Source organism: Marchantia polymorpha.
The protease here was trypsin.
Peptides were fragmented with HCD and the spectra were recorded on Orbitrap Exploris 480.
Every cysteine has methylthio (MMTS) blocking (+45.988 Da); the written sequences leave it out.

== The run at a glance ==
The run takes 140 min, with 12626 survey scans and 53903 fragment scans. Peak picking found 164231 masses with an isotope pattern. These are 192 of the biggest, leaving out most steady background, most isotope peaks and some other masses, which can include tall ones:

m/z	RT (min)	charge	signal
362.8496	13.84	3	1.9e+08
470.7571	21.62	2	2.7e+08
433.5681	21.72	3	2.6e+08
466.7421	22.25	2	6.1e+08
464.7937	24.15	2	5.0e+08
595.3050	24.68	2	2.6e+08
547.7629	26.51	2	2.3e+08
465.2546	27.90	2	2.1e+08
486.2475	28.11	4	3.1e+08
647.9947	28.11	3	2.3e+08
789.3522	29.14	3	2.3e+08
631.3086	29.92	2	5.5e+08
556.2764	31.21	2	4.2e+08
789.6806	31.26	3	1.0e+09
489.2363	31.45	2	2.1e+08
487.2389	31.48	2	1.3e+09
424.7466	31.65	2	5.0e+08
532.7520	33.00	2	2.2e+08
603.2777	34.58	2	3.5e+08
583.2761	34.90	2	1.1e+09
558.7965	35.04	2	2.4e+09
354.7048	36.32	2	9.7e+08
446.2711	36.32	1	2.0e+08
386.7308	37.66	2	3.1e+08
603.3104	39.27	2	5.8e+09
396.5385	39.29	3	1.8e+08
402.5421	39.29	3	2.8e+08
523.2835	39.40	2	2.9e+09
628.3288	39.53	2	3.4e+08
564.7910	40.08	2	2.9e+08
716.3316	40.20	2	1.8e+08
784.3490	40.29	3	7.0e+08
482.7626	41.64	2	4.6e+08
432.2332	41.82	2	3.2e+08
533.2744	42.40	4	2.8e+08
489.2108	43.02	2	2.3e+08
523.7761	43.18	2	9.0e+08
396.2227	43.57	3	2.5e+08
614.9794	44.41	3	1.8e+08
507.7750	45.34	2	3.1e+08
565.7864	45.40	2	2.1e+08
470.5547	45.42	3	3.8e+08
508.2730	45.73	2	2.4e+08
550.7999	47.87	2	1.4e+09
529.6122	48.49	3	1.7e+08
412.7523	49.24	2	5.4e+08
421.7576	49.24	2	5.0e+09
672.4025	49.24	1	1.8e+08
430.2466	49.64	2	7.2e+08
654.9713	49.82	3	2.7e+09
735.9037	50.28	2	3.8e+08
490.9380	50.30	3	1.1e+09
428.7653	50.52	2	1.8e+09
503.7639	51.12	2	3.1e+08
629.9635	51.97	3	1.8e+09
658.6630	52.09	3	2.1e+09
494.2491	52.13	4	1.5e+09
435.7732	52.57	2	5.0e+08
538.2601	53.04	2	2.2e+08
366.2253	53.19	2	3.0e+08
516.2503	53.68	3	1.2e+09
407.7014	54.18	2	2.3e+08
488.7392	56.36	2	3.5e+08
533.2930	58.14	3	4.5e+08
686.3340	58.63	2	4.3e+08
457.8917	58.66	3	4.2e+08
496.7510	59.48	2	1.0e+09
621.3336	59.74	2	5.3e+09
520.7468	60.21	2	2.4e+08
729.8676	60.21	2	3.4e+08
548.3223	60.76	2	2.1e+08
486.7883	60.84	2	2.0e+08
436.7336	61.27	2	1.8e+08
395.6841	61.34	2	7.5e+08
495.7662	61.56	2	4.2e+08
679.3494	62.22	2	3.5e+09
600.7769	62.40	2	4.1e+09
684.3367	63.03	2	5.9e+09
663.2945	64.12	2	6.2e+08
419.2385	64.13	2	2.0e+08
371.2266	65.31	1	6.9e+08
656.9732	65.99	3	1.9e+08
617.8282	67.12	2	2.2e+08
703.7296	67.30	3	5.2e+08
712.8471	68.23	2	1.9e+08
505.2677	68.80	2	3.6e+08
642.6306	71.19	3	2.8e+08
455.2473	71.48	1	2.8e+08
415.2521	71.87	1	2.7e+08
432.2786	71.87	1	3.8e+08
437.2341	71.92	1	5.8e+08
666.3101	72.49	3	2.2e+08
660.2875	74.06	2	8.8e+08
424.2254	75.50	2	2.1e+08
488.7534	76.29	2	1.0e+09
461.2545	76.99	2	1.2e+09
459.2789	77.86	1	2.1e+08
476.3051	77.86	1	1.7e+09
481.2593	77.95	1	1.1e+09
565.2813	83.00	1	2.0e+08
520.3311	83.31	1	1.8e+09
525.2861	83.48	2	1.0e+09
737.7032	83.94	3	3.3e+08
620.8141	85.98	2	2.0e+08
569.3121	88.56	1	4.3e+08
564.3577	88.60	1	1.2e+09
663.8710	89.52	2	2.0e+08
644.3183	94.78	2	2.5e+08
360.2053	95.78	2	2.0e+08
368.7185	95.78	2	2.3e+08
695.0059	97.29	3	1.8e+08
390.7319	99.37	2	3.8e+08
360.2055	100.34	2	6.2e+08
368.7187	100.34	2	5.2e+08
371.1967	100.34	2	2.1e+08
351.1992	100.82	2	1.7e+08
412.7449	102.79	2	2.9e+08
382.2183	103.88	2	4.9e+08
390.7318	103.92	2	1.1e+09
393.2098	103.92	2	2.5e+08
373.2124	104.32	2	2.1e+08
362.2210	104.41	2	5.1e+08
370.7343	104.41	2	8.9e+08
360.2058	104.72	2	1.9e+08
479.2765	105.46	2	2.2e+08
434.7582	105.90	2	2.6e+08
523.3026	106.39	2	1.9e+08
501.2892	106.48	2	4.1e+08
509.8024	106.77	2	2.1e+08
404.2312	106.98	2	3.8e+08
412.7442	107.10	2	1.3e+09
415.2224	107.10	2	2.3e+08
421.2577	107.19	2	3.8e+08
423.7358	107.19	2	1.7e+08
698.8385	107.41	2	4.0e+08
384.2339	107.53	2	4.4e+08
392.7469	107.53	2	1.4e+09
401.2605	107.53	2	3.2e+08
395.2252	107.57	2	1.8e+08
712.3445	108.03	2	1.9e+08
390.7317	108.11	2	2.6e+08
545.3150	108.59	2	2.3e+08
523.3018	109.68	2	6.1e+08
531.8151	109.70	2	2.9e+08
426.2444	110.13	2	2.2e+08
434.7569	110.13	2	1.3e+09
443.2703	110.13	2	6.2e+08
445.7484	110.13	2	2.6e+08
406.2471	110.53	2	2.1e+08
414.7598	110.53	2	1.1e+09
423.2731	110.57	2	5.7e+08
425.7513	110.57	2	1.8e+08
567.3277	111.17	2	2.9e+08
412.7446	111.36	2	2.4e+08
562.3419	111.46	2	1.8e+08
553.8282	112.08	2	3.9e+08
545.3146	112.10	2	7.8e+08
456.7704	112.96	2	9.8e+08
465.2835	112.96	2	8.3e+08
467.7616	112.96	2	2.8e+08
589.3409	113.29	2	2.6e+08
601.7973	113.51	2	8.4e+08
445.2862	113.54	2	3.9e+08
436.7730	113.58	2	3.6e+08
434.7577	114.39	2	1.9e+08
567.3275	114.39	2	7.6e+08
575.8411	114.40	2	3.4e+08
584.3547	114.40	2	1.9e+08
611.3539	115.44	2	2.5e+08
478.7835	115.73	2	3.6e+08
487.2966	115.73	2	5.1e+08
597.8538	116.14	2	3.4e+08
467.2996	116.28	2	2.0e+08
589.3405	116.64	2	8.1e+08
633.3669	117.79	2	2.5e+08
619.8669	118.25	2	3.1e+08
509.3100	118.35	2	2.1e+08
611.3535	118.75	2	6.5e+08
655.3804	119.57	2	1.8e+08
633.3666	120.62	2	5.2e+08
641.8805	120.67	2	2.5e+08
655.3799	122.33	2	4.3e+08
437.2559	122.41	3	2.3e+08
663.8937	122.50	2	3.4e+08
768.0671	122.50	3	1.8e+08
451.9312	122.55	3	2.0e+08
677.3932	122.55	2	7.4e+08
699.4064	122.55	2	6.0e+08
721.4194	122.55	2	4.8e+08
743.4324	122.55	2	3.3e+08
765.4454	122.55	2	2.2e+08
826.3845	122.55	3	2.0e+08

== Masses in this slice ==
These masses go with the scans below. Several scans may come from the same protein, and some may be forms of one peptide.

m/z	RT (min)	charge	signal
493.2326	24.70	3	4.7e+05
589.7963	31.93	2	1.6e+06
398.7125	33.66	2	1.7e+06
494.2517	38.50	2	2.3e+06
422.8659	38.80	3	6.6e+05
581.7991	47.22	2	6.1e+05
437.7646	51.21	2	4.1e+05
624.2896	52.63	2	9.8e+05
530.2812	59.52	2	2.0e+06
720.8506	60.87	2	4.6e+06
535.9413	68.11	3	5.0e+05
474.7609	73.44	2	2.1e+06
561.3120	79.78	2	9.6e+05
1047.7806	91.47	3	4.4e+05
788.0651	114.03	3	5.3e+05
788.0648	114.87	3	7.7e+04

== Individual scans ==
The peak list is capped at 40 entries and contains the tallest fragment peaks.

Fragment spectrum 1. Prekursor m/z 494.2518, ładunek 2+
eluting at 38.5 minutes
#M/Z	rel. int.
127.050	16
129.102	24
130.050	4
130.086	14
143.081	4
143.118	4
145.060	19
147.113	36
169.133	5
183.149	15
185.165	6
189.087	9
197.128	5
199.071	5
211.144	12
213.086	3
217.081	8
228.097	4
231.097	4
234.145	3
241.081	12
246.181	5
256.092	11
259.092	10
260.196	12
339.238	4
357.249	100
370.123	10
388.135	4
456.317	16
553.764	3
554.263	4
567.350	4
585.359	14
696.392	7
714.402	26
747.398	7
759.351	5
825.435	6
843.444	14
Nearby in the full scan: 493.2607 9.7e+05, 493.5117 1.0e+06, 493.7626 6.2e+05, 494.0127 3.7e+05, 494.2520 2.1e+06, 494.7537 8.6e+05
Likeliest peptide: GSEEEVPLK (99%)
From: very-long-chain 3-oxoacyl-CoA synthase (AXG93_1040s1390, A0A176VHS7)
Annotated peaks:
m/z 147.113: y(1)
m/z 260.196: y(2)
m/z 357.249: y(3)
m/z 456.317: y(4)
m/z 585.359: y(5)
m/z 714.402: y(6)
m/z 843.444: y(7)
m/z 145.060: b(2)
m/z 129.102: y(1)-H2O
m/z 130.086: y(1)-NH3
m/z 339.238: y(3)-H2O
m/z 567.350: y(5)-H2O
m/z 696.392: y(6)-H2O
m/z 825.435: y(7)-H2O
m/z 127.050: b(2)-H2O
m/z 256.092: b(3)-H2O
m/z 169.133: internal-VP-CO
m/z 183.149: internal-PL-CO
m/z 189.087: internal-SE-CO
m/z 197.128: internal-VP
m/z 199.071: internal-SE-H2O
m/z 211.144: internal-PL
m/z 217.081: internal-SE
m/z 231.097: internal-EE-CO
m/z 241.081: internal-EE-H2O
m/z 259.092: internal-EE
m/z 370.123: internal-EEE-H2O
m/z 388.135: internal-EEE

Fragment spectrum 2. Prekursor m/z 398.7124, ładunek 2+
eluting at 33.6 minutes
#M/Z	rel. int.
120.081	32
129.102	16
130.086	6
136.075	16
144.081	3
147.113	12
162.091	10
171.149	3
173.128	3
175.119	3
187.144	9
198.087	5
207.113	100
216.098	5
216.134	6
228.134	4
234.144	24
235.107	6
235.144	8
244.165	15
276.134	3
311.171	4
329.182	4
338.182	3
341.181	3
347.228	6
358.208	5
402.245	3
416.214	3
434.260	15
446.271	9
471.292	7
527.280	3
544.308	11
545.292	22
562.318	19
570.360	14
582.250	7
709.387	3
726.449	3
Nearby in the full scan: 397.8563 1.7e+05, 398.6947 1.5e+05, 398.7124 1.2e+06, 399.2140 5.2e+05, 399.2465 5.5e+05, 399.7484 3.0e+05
Likeliest peptide: SFQSLSK (99%)
From: Uncharacterized protein (AXG93_3415s1180, A0A176WE90)
Annotated peaks:
m/z 147.113: y(1)
m/z 234.144: y(2)
m/z 347.228: y(3)
m/z 434.260: y(4)
m/z 562.318: y(5)
m/z 709.387: y(6)
m/z 235.107: b(2)
m/z 129.102: y(1)-H2O
m/z 130.086: y(1)-NH3
m/z 216.134: y(2)-H2O
m/z 544.308: y(5)-H2O
m/z 545.292: y(5)-NH3
m/z 207.113: a(2)
m/z 198.087: internal-QS-H2O
m/z 216.098: internal-QS
m/z 276.134: internal-FQ
m/z 311.171: internal-QSL-H2O
m/z 329.182: internal-QSL
m/z 416.214: internal-QSLS
m/z 120.081: imm(F)
Looks chimeric with: AGVVLNPK (2+), giving b(3) 228.134, y(2) 244.165, y(3) 358.208, y(4) 471.292, y(5) 570.360, y(7) 726.449

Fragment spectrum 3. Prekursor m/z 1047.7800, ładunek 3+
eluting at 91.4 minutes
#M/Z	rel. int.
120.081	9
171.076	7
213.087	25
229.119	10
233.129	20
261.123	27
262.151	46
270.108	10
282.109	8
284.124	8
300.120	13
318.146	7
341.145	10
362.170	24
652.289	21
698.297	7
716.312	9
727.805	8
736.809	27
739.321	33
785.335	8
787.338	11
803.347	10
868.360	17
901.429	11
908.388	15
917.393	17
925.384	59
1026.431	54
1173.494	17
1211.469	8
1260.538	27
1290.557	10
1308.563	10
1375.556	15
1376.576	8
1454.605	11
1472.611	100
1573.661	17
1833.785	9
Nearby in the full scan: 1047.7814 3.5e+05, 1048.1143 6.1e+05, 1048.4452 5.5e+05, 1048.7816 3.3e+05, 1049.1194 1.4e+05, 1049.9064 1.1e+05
Likeliest peptide: LDTSTSESFGPDAPYTPDSFTGESSTSDSR (90%)
From: RING-type E3 ubiquitin transferase (AXG93_773s1470, A0A176W9Z3)
Annotated peaks:
m/z 262.151: y(2)
m/z 652.289: y(6)
m/z 739.321: y(7)
m/z 868.360: y(8)
m/z 925.384: y(9)
m/z 1026.431: y(10)
m/z 1173.494: y(11)
m/z 1260.538: y(12)
m/z 1375.556: y(13)
m/z 1472.611: y(14)
m/z 736.809: y(14) 2+
m/z 1573.661: y(15)
m/z 787.338: y(15) 2+
m/z 1833.785: y(17)
m/z 917.393: y(17) 2+
m/z 229.119: b(2)
m/z 1308.563: b(13)
m/z 1454.605: y(14)-H2O
m/z 727.805: y(14)-H2O 2+
m/z 908.388: y(17)-H2O 2+
m/z 716.312: b(7)-H2O
m/z 803.347: b(8)-H2O
m/z 1290.557: b(13)-H2O
m/z 213.087: internal-PD
m/z 233.129: internal-PY-CO
m/z 261.123: internal-PY
m/z 270.108: internal-GPD
m/z 282.109: internal-PDS-H2O
m/z 284.124: internal-PDA
m/z 300.120: internal-PDS
m/z 341.145: internal-GPDA
m/z 362.170: internal-PYT
m/z 120.081: imm(F)

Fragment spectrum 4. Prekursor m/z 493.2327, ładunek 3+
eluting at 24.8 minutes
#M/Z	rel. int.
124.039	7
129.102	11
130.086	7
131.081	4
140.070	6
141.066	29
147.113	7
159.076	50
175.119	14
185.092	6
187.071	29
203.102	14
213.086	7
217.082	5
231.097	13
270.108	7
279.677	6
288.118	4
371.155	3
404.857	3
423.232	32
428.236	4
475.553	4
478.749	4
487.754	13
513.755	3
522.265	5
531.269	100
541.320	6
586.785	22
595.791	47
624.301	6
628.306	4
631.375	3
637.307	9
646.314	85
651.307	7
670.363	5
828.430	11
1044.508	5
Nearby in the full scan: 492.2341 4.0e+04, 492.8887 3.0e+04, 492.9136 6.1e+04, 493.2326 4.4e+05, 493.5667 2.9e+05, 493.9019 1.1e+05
Likeliest peptide: GETESEGTELNRR (99%)
From: Uncharacterized protein (Mp_6g02820, A0AAF6BMW8)
Annotated peaks:
m/z 175.119: y(1)
m/z 279.677: y(4) 2+
m/z 423.232: y(7) 2+
m/z 487.754: y(8) 2+
m/z 531.269: y(9) 2+
m/z 595.791: y(10) 2+
m/z 646.314: y(11) 2+
m/z 187.071: b(2)
m/z 288.118: b(3)
m/z 428.236: y(3)-NH3
m/z 541.320: y(4)-NH3
m/z 670.363: y(5)-NH3
m/z 828.430: y(7)-NH3
m/z 478.749: y(8)-H2O 2+
m/z 1044.508: y(9)-NH3
m/z 522.265: y(9)-H2O 2+
m/z 586.785: y(10)-H2O 2+
m/z 637.307: y(11)-H2O 2+
m/z 270.108: b(3)-H2O
m/z 159.076: a(2)
m/z 203.102: internal-ET-CO
m/z 213.086: internal-ET-H2O
m/z 217.082: internal-ES
m/z 231.097: internal-ET

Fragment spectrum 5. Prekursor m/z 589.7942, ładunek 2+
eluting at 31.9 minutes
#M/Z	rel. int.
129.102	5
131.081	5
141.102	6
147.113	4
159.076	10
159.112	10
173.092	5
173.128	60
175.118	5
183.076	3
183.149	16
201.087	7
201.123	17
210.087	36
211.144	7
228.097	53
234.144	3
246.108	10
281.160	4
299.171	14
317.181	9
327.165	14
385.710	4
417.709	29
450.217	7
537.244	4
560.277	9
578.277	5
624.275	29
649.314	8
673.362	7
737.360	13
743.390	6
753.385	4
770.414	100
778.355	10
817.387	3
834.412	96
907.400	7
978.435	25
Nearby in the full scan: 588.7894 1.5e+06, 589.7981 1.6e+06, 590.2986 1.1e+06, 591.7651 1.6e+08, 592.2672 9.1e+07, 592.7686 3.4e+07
Likeliest peptide: ASSVPLSSM(ox)QR (99%)
From: Uncharacterized protein (Mp_6g02820, A0AAF6BMW8)
Annotated peaks:
m/z 175.118: y(1)
m/z 450.217: y(3)
m/z 537.244: y(4)
m/z 624.275: y(5)
m/z 737.360: y(6)
m/z 834.412: y(7)
m/z 417.709: y(7) 2+
m/z 159.076: b(2)
m/z 246.108: b(3)
m/z 560.277: y(5)-CH4SO
m/z 673.362: y(6)-CH4SO
m/z 770.414: y(7)-CH4SO
m/z 817.387: y(7)-NH3
m/z 385.710: y(7)-CH4SO 2+
m/z 228.097: b(3)-H2O
m/z 327.165: b(4)-H2O
m/z 131.081: a(2)
m/z 183.149: internal-PL-CO
m/z 211.144: internal-PL
Looks chimeric with: SIAEEAQSESK (2+), giving y(1) 147.113, b(2) 201.123, y(2) 234.144, y(5) 578.277, y(6) 649.314, y(7) 778.355, y(8) 907.400, y(9) 978.435

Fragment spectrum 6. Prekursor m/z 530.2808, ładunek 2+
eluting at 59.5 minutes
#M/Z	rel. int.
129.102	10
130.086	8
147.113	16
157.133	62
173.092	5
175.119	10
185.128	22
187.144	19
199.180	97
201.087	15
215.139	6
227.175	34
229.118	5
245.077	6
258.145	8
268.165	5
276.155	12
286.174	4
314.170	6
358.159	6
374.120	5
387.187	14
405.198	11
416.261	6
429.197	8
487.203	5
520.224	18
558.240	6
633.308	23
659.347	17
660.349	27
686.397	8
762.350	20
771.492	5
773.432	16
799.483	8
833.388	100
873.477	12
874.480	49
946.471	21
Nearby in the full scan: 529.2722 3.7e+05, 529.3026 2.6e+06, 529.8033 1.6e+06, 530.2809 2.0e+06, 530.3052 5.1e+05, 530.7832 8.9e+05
Likeliest peptide: LLAELDEEK (99%)
From: Uncharacterized protein (Mp_6g02820, A0AAF6BMW8)
Annotated peaks:
m/z 147.113: y(1)
m/z 276.155: y(2)
m/z 405.198: y(3)
m/z 520.224: y(4)
m/z 633.308: y(5)
m/z 762.350: y(6)
m/z 833.388: y(7)
m/z 946.471: y(8)
m/z 227.175: b(2)
m/z 129.102: y(1)-H2O
m/z 130.086: y(1)-NH3
m/z 258.145: y(2)-H2O
m/z 387.187: y(3)-H2O
m/z 199.180: a(2)
m/z 173.092: internal-AE-CO
m/z 201.087: internal-AE
m/z 229.118: internal-LD
m/z 245.077: internal-DE
m/z 314.170: internal-LAE
m/z 358.159: internal-ELD
m/z 374.120: internal-DEE
m/z 429.197: internal-AELD
m/z 487.203: internal-ELDE
Looks chimeric with: AITLNEIQR (2+), giving y(1) 175.119, b(2) 185.128, b(3) 286.174, y(3) 416.261, y(5) 659.347, y(7) 873.477

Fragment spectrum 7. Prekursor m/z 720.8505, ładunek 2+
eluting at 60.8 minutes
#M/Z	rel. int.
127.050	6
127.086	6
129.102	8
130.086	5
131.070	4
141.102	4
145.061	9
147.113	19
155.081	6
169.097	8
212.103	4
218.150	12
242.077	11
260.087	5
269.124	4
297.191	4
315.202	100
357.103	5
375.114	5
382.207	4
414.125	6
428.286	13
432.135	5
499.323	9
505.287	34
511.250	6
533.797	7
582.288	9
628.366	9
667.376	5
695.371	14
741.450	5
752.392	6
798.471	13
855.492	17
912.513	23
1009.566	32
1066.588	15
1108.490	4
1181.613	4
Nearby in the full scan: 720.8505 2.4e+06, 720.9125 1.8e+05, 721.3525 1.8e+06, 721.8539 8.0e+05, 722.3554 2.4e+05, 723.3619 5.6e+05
Likeliest peptide: GSDDGPGGGLEALPAK (99%)
From: Uncharacterized protein (Mp_6g02820, A0AAF6BMW8)
Annotated peaks:
m/z 147.113: y(1)
m/z 218.150: y(2)
m/z 315.202: y(3)
m/z 428.286: y(4)
m/z 499.323: y(5)
m/z 628.366: y(6)
m/z 741.450: y(7)
m/z 798.471: y(8)
m/z 855.492: y(9)
m/z 912.513: y(10)
m/z 1009.566: y(11)
m/z 505.287: y(11) 2+
m/z 1066.588: y(12)
m/z 533.797: y(12) 2+
m/z 1181.613: y(13)
m/z 145.061: b(2)
m/z 260.087: b(3)
m/z 375.114: b(4)
m/z 432.135: b(5)
m/z 129.102: y(1)-H2O
m/z 130.086: y(1)-NH3
m/z 297.191: y(3)-H2O
m/z 127.050: b(2)-H2O
m/z 242.077: b(3)-H2O
m/z 357.103: b(4)-H2O
m/z 414.125: b(5)-H2O
m/z 1108.490: b(13)-H2O
m/z 127.086: internal-GP-CO
m/z 141.102: internal-PA-CO
m/z 155.081: internal-GP
m/z 169.097: internal-PA
m/z 212.103: internal-GPG
m/z 269.124: internal-GPGG
m/z 382.207: internal-PGGGL
m/z 511.250: internal-PGGGLE

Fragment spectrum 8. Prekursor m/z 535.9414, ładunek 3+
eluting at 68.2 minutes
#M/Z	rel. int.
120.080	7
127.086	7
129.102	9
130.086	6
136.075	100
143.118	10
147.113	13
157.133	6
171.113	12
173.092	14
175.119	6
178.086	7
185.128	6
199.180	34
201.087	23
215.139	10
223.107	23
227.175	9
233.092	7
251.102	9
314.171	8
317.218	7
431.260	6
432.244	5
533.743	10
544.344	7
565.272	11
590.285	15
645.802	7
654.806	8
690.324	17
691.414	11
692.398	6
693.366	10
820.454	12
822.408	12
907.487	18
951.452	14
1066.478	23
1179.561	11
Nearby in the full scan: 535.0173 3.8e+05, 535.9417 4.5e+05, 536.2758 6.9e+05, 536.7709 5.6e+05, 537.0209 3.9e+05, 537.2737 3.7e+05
Relative to scan 6, the neutral mass is about 546.26 Da heavier. Shared peaks include that scan's b(2). Shifted by that mass: scan 6's y(1) to 693.366 (y(5) here), y(2) to 822.408 (y(6) here), y(3) to 951.452 (y(7) here), y(4) to 1066.478 (y(8) here), y(5) to 1179.561 (y(9) here).
Likeliest peptide: LLAELDEEKENFR (99%)
From: Uncharacterized protein (Mp_6g02820, A0AAF6BMW8)
Annotated peaks:
m/z 175.119: y(1)
m/z 565.272: y(4)
m/z 693.366: y(5)
m/z 822.408: y(6)
m/z 951.452: y(7)
m/z 1066.478: y(8)
m/z 533.743: y(8) 2+
m/z 1179.561: y(9)
m/z 590.285: y(9) 2+
m/z 654.806: y(10) 2+
m/z 690.324: y(11) 2+
m/z 227.175: b(2)
m/z 645.802: y(10)-H2O 2+
m/z 199.180: a(2)
m/z 314.171: internal-LAE
m/z 120.080: imm(F)
Looks chimeric with: YSEFLNAVK (2+), giving y(1) 147.113, b(2) 251.102, y(3) 317.218, y(4) 431.260, y(5) 544.344, y(6) 691.414, y(7) 820.454, y(8) 907.487

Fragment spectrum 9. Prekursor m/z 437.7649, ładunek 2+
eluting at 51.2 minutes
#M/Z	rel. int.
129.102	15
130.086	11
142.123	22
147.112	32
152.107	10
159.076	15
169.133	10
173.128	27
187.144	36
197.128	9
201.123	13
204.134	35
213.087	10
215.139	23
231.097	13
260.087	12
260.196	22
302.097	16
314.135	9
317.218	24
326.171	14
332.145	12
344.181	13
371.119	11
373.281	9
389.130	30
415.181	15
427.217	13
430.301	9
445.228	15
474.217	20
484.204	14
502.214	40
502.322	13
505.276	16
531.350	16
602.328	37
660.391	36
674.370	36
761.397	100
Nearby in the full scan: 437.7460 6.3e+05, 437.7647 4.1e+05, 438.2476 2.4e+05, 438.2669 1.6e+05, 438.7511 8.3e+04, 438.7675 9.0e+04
Likeliest peptide: ELTTLGIK (90%) or ETLTLGIK (10%)
These differ by one swap of neighbours.
From: Uncharacterized protein (AXG93_3415s1180, A0A176WE90)
Annotated peaks for the first candidate:
m/z 147.112: y(1)
m/z 260.196: y(2)
m/z 317.218: y(3)
m/z 430.301: y(4)
m/z 531.350: y(5)
m/z 344.181: b(3)
m/z 445.228: b(4)
m/z 129.102: y(1)-H2O
m/z 130.086: y(1)-NH3
m/z 326.171: b(3)-H2O
m/z 427.217: b(4)-H2O
m/z 215.139: a(2)
Looks chimeric with: ISGDELIK (2+), giving b(2) 201.123, y(3) 373.281, b(5) 502.214, y(4) 502.322, y(6) 674.370, y(7) 761.397

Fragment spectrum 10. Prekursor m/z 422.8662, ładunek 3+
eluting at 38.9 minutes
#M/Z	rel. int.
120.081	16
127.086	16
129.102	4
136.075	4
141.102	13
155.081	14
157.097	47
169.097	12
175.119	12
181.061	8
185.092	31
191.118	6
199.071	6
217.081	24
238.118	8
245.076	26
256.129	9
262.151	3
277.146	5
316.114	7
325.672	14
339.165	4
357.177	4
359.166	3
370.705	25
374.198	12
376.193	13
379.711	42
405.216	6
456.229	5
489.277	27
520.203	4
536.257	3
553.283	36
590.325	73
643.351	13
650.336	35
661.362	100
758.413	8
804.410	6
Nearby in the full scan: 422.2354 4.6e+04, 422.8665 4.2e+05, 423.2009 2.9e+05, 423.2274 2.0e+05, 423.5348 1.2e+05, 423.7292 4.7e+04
Likeliest peptide: DEAFGPPPGSHR (99%)
From: RING-type E3 ubiquitin transferase (AXG93_773s1470, A0A176W9Z3)
Annotated peaks:
m/z 175.119: y(1)
m/z 456.229: y(4)
m/z 553.283: y(5)
m/z 277.146: y(5) 2+
m/z 650.336: y(6)
m/z 325.672: y(6) 2+
m/z 374.198: y(7) 2+
m/z 804.410: y(8)
m/z 245.076: b(2)
m/z 316.114: b(3)
m/z 520.203: b(5)
m/z 536.257: y(5)-NH3
m/z 217.081: a(2)
m/z 339.165: internal-PPGS
m/z 120.081: imm(F)

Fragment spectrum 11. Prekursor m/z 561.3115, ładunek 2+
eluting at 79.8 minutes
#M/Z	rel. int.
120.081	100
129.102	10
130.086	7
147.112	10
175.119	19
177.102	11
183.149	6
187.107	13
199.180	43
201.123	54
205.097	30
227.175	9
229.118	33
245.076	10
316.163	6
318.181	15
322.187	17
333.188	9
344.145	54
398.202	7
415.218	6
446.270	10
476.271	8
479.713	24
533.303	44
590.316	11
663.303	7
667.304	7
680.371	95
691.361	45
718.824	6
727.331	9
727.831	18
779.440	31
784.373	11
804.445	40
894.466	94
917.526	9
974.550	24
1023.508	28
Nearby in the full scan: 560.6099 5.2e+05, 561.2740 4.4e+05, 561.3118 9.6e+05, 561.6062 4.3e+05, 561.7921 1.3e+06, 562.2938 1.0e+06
Likeliest peptide: FGLLTNSLEK (99%)
From: Uncharacterized protein (Mp_6g02820, A0AAF6BMW8)
Annotated peaks:
m/z 147.112: y(1)
m/z 476.271: y(4)
m/z 590.316: y(5)
m/z 691.361: y(6)
m/z 804.445: y(7)
m/z 917.526: y(8)
m/z 974.550: y(9)
m/z 205.097: b(2)
m/z 318.181: b(3)
m/z 129.102: y(1)-H2O
m/z 130.086: y(1)-NH3
m/z 177.102: a(2)
m/z 120.081: imm(F)

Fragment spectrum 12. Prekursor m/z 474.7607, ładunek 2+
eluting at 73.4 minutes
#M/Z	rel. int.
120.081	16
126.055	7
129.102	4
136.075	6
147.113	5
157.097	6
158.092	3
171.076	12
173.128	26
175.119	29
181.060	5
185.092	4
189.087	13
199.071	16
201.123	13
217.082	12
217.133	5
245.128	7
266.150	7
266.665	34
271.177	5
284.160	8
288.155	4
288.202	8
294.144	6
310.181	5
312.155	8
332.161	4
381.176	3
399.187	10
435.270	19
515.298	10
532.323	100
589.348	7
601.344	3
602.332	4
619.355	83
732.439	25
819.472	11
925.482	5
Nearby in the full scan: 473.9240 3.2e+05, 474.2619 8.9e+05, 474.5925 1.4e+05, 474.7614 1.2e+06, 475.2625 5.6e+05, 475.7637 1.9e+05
Likeliest peptide: ESISPFLR (99%)
From: Uncharacterized protein (Mp_6g02820, A0AAF6BMW8)
Annotated peaks:
m/z 175.119: y(1)
m/z 288.202: y(2)
m/z 435.270: y(3)
m/z 532.323: y(4)
m/z 266.665: y(4) 2+
m/z 619.355: y(5)
m/z 310.181: y(5) 2+
m/z 732.439: y(6)
m/z 819.472: y(7)
m/z 217.082: b(2)
m/z 158.092: y(1)-NH3
m/z 271.177: y(2)-NH3
m/z 515.298: y(4)-NH3
m/z 601.344: y(5)-H2O
m/z 602.332: y(5)-NH3
m/z 199.071: b(2)-H2O
m/z 312.155: b(3)-H2O
m/z 399.187: b(4)-H2O
m/z 189.087: a(2)
m/z 157.097: internal-SP-CO
m/z 173.128: internal-SI-CO
m/z 185.092: internal-SP
m/z 201.123: internal-SI
m/z 217.133: internal-PF-CO
m/z 245.128: internal-PF
m/z 288.155: internal-SIS
m/z 332.161: internal-SPF
m/z 120.081: imm(F)

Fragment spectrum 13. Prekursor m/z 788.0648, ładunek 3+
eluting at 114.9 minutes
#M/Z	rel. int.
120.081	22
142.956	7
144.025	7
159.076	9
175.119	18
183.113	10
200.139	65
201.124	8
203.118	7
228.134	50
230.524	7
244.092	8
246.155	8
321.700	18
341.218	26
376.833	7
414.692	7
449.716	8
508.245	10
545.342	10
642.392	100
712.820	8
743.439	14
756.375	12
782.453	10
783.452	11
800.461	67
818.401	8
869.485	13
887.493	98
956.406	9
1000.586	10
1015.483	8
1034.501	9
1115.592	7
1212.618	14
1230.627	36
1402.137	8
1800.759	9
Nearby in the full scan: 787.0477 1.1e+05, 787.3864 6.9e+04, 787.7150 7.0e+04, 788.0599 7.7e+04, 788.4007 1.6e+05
Likeliest peptide: NLLNESFNTVDDLSGTPSLVAR (99%)
From: Uncharacterized protein (Mp_6g02820, A0AAF6BMW8)
Annotated peaks:
m/z 175.119: y(1)
m/z 246.155: y(2)
m/z 545.342: y(5)
m/z 642.392: y(6)
m/z 321.700: y(6) 2+
m/z 743.439: y(7)
m/z 800.461: y(8)
m/z 887.493: y(9)
m/z 1000.586: y(10)
m/z 1230.627: y(12)
m/z 228.134: b(2)
m/z 341.218: b(3)
m/z 818.401: b(7)
m/z 782.453: y(8)-H2O
m/z 869.485: y(9)-H2O
m/z 1212.618: y(12)-H2O
m/z 1015.483: b(9)-H2O
m/z 200.139: a(2)
m/z 159.076: internal-GT
m/z 183.113: internal-TV-H2O
m/z 201.124: internal-TV
m/z 244.092: internal-NE
m/z 120.081: imm(F)

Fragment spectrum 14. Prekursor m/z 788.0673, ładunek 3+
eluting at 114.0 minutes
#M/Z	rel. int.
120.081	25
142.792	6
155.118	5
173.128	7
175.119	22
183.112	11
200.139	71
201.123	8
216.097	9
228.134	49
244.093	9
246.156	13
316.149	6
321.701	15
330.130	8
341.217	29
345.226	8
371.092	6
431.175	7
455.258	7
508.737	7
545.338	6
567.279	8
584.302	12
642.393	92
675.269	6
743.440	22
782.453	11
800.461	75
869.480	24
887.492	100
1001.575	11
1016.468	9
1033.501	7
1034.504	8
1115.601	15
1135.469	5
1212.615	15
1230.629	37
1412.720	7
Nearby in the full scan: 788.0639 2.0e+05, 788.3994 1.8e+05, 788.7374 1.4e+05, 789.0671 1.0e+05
Same precursor as scan 13. The peaks in common include that scan's y(2), y(5), y(6), y(6) 2+, y(7), y(8), y(9) and y(12).
Likeliest peptide: NLLNESFNTVDDLSGTPSLVAR (99%)
From: Uncharacterized protein (Mp_6g02820, A0AAF6BMW8)
Annotated peaks:
m/z 175.119: y(1)
m/z 246.156: y(2)
m/z 345.226: y(3)
m/z 545.338: y(5)
m/z 642.393: y(6)
m/z 321.701: y(6) 2+
m/z 743.440: y(7)
m/z 800.461: y(8)
m/z 887.492: y(9)
m/z 1115.601: y(11)
m/z 1230.629: y(12)
m/z 228.134: b(2)
m/z 341.217: b(3)
m/z 455.258: b(4)
m/z 584.302: b(5)
m/z 1033.501: b(9)
m/z 782.453: y(8)-H2O
m/z 869.480: y(9)-H2O
m/z 1212.615: y(12)-H2O
m/z 567.279: b(5)-NH3
m/z 1016.468: b(9)-NH3
m/z 200.139: a(2)
m/z 173.128: internal-TV-CO
m/z 183.112: internal-TV-H2O
m/z 201.123: internal-TV
m/z 216.097: internal-NT
m/z 244.093: internal-NE
m/z 316.149: internal-TVD
m/z 330.130: internal-VDD
m/z 431.175: internal-TVDD
m/z 120.081: imm(F)
m/z 1034.504: b(9) iso1

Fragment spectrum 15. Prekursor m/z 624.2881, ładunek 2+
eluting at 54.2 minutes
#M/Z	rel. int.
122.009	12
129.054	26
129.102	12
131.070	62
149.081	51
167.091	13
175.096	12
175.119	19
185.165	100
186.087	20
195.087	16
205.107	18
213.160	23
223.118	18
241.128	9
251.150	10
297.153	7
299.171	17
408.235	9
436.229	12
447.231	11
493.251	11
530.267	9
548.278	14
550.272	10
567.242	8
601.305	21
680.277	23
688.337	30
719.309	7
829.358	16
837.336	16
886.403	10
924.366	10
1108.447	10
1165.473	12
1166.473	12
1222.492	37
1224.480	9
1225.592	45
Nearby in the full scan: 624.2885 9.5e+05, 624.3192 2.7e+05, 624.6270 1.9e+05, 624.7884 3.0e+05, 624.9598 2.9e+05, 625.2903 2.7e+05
Likeliest peptide: no peptide assigned

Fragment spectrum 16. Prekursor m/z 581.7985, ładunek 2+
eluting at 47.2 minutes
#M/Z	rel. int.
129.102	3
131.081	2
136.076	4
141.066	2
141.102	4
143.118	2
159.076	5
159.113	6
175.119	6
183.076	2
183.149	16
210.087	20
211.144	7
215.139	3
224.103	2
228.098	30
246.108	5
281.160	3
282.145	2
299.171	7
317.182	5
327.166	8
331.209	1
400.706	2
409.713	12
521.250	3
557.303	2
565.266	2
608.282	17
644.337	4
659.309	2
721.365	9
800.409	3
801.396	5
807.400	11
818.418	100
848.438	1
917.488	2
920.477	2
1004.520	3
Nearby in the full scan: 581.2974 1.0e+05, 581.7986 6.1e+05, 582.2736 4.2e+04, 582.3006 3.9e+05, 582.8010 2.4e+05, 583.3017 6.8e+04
Relative to scan 5, the neutral mass is about 15.99 Da lighter. Shared peaks include scan 5's b(2), b(3) and y(1). Shifted by that mass, divided by the ion's charge: that scan's y(4) to 521.250, y(5) to 608.282, y(6) to 721.365, y(7) to 818.418, y(7) 2+ to 409.713.
Likeliest peptide: ASSVPLSSMQR (99%)
From: Uncharacterized protein (Mp_6g02820, A0AAF6BMW8)
Annotated peaks:
m/z 175.119: y(1)
m/z 521.250: y(4)
m/z 608.282: y(5)
m/z 721.365: y(6)
m/z 818.418: y(7)
m/z 409.713: y(7) 2+
m/z 917.488: y(8)
m/z 1004.520: y(9)
m/z 159.076: b(2)
m/z 246.108: b(3)
m/z 800.409: y(7)-H2O
m/z 801.396: y(7)-NH3
m/z 400.706: y(7)-H2O 2+
m/z 141.066: b(2)-H2O
m/z 228.098: b(3)-H2O
m/z 327.166: b(4)-H2O
m/z 131.081: a(2)
m/z 183.149: internal-PL-CO
m/z 211.144: internal-PL

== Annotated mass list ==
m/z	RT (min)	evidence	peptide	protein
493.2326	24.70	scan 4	GETESEGTELNRR	Uncharacterized protein (A0AAF6BMW8)
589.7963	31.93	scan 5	ASSVPLSSM(ox)QR	Uncharacterized protein (A0AAF6BMW8)
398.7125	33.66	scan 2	SFQSLSK	Uncharacterized protein (A0A176WE90)
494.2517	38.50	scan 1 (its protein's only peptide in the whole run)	GSEEEVPLK	very-long-chain 3-oxoacyl-CoA synthase (A0A176VHS7) (rests on one peptide)
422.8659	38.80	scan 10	DEAFGPPPGSHR	RING-type E3 ubiquitin transferase (A0A176W9Z3)
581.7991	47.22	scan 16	ASSVPLSSMQR	Uncharacterized protein (A0AAF6BMW8)
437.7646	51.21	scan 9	ELTTLGIK	Uncharacterized protein (A0A176WE90)
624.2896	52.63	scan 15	unknown	-
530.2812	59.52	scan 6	LLAELDEEK	Uncharacterized protein (A0AAF6BMW8)
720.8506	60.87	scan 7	GSDDGPGGGLEALPAK	Uncharacterized protein (A0AAF6BMW8)
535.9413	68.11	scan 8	LLAELDEEKENFR	Uncharacterized protein (A0AAF6BMW8)
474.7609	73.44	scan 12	ESISPFLR	Uncharacterized protein (A0AAF6BMW8)
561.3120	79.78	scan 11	FGLLTNSLEK	Uncharacterized protein (A0AAF6BMW8)
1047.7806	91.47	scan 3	LDTSTSESFGPDAPYTPDSFTGESSTSDSR	RING-type E3 ubiquitin transferase (A0A176W9Z3)
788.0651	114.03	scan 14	NLLNESFNTVDDLSGTPSLVAR	Uncharacterized protein (A0AAF6BMW8)
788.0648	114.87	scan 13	NLLNESFNTVDDLSGTPSLVAR	Uncharacterized protein (A0AAF6BMW8)

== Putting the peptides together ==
- Scans 2 and 9: 2 peptides of Uncharacterized protein (AXG93_3415s1180, A0A176WE90). These scans cover residues 55-61 and 115-122 of its 347 residues.
- Scans 3 and 10: 2 peptides of RING-type E3 ubiquitin transferase (AXG93_773s1470, A0A176W9Z3). These scans cover residues 98-109 and 236-265 of its 731 residues.
- Scans 4, 5, 6, 7, 8, 11, 12, 13, 14 and 16: 8 peptides of Uncharacterized protein (Mp_6g02820, A0AAF6BMW8). These scans cover residues 7-65, 82-91, 101-111 and 150-162 of its 931 residues.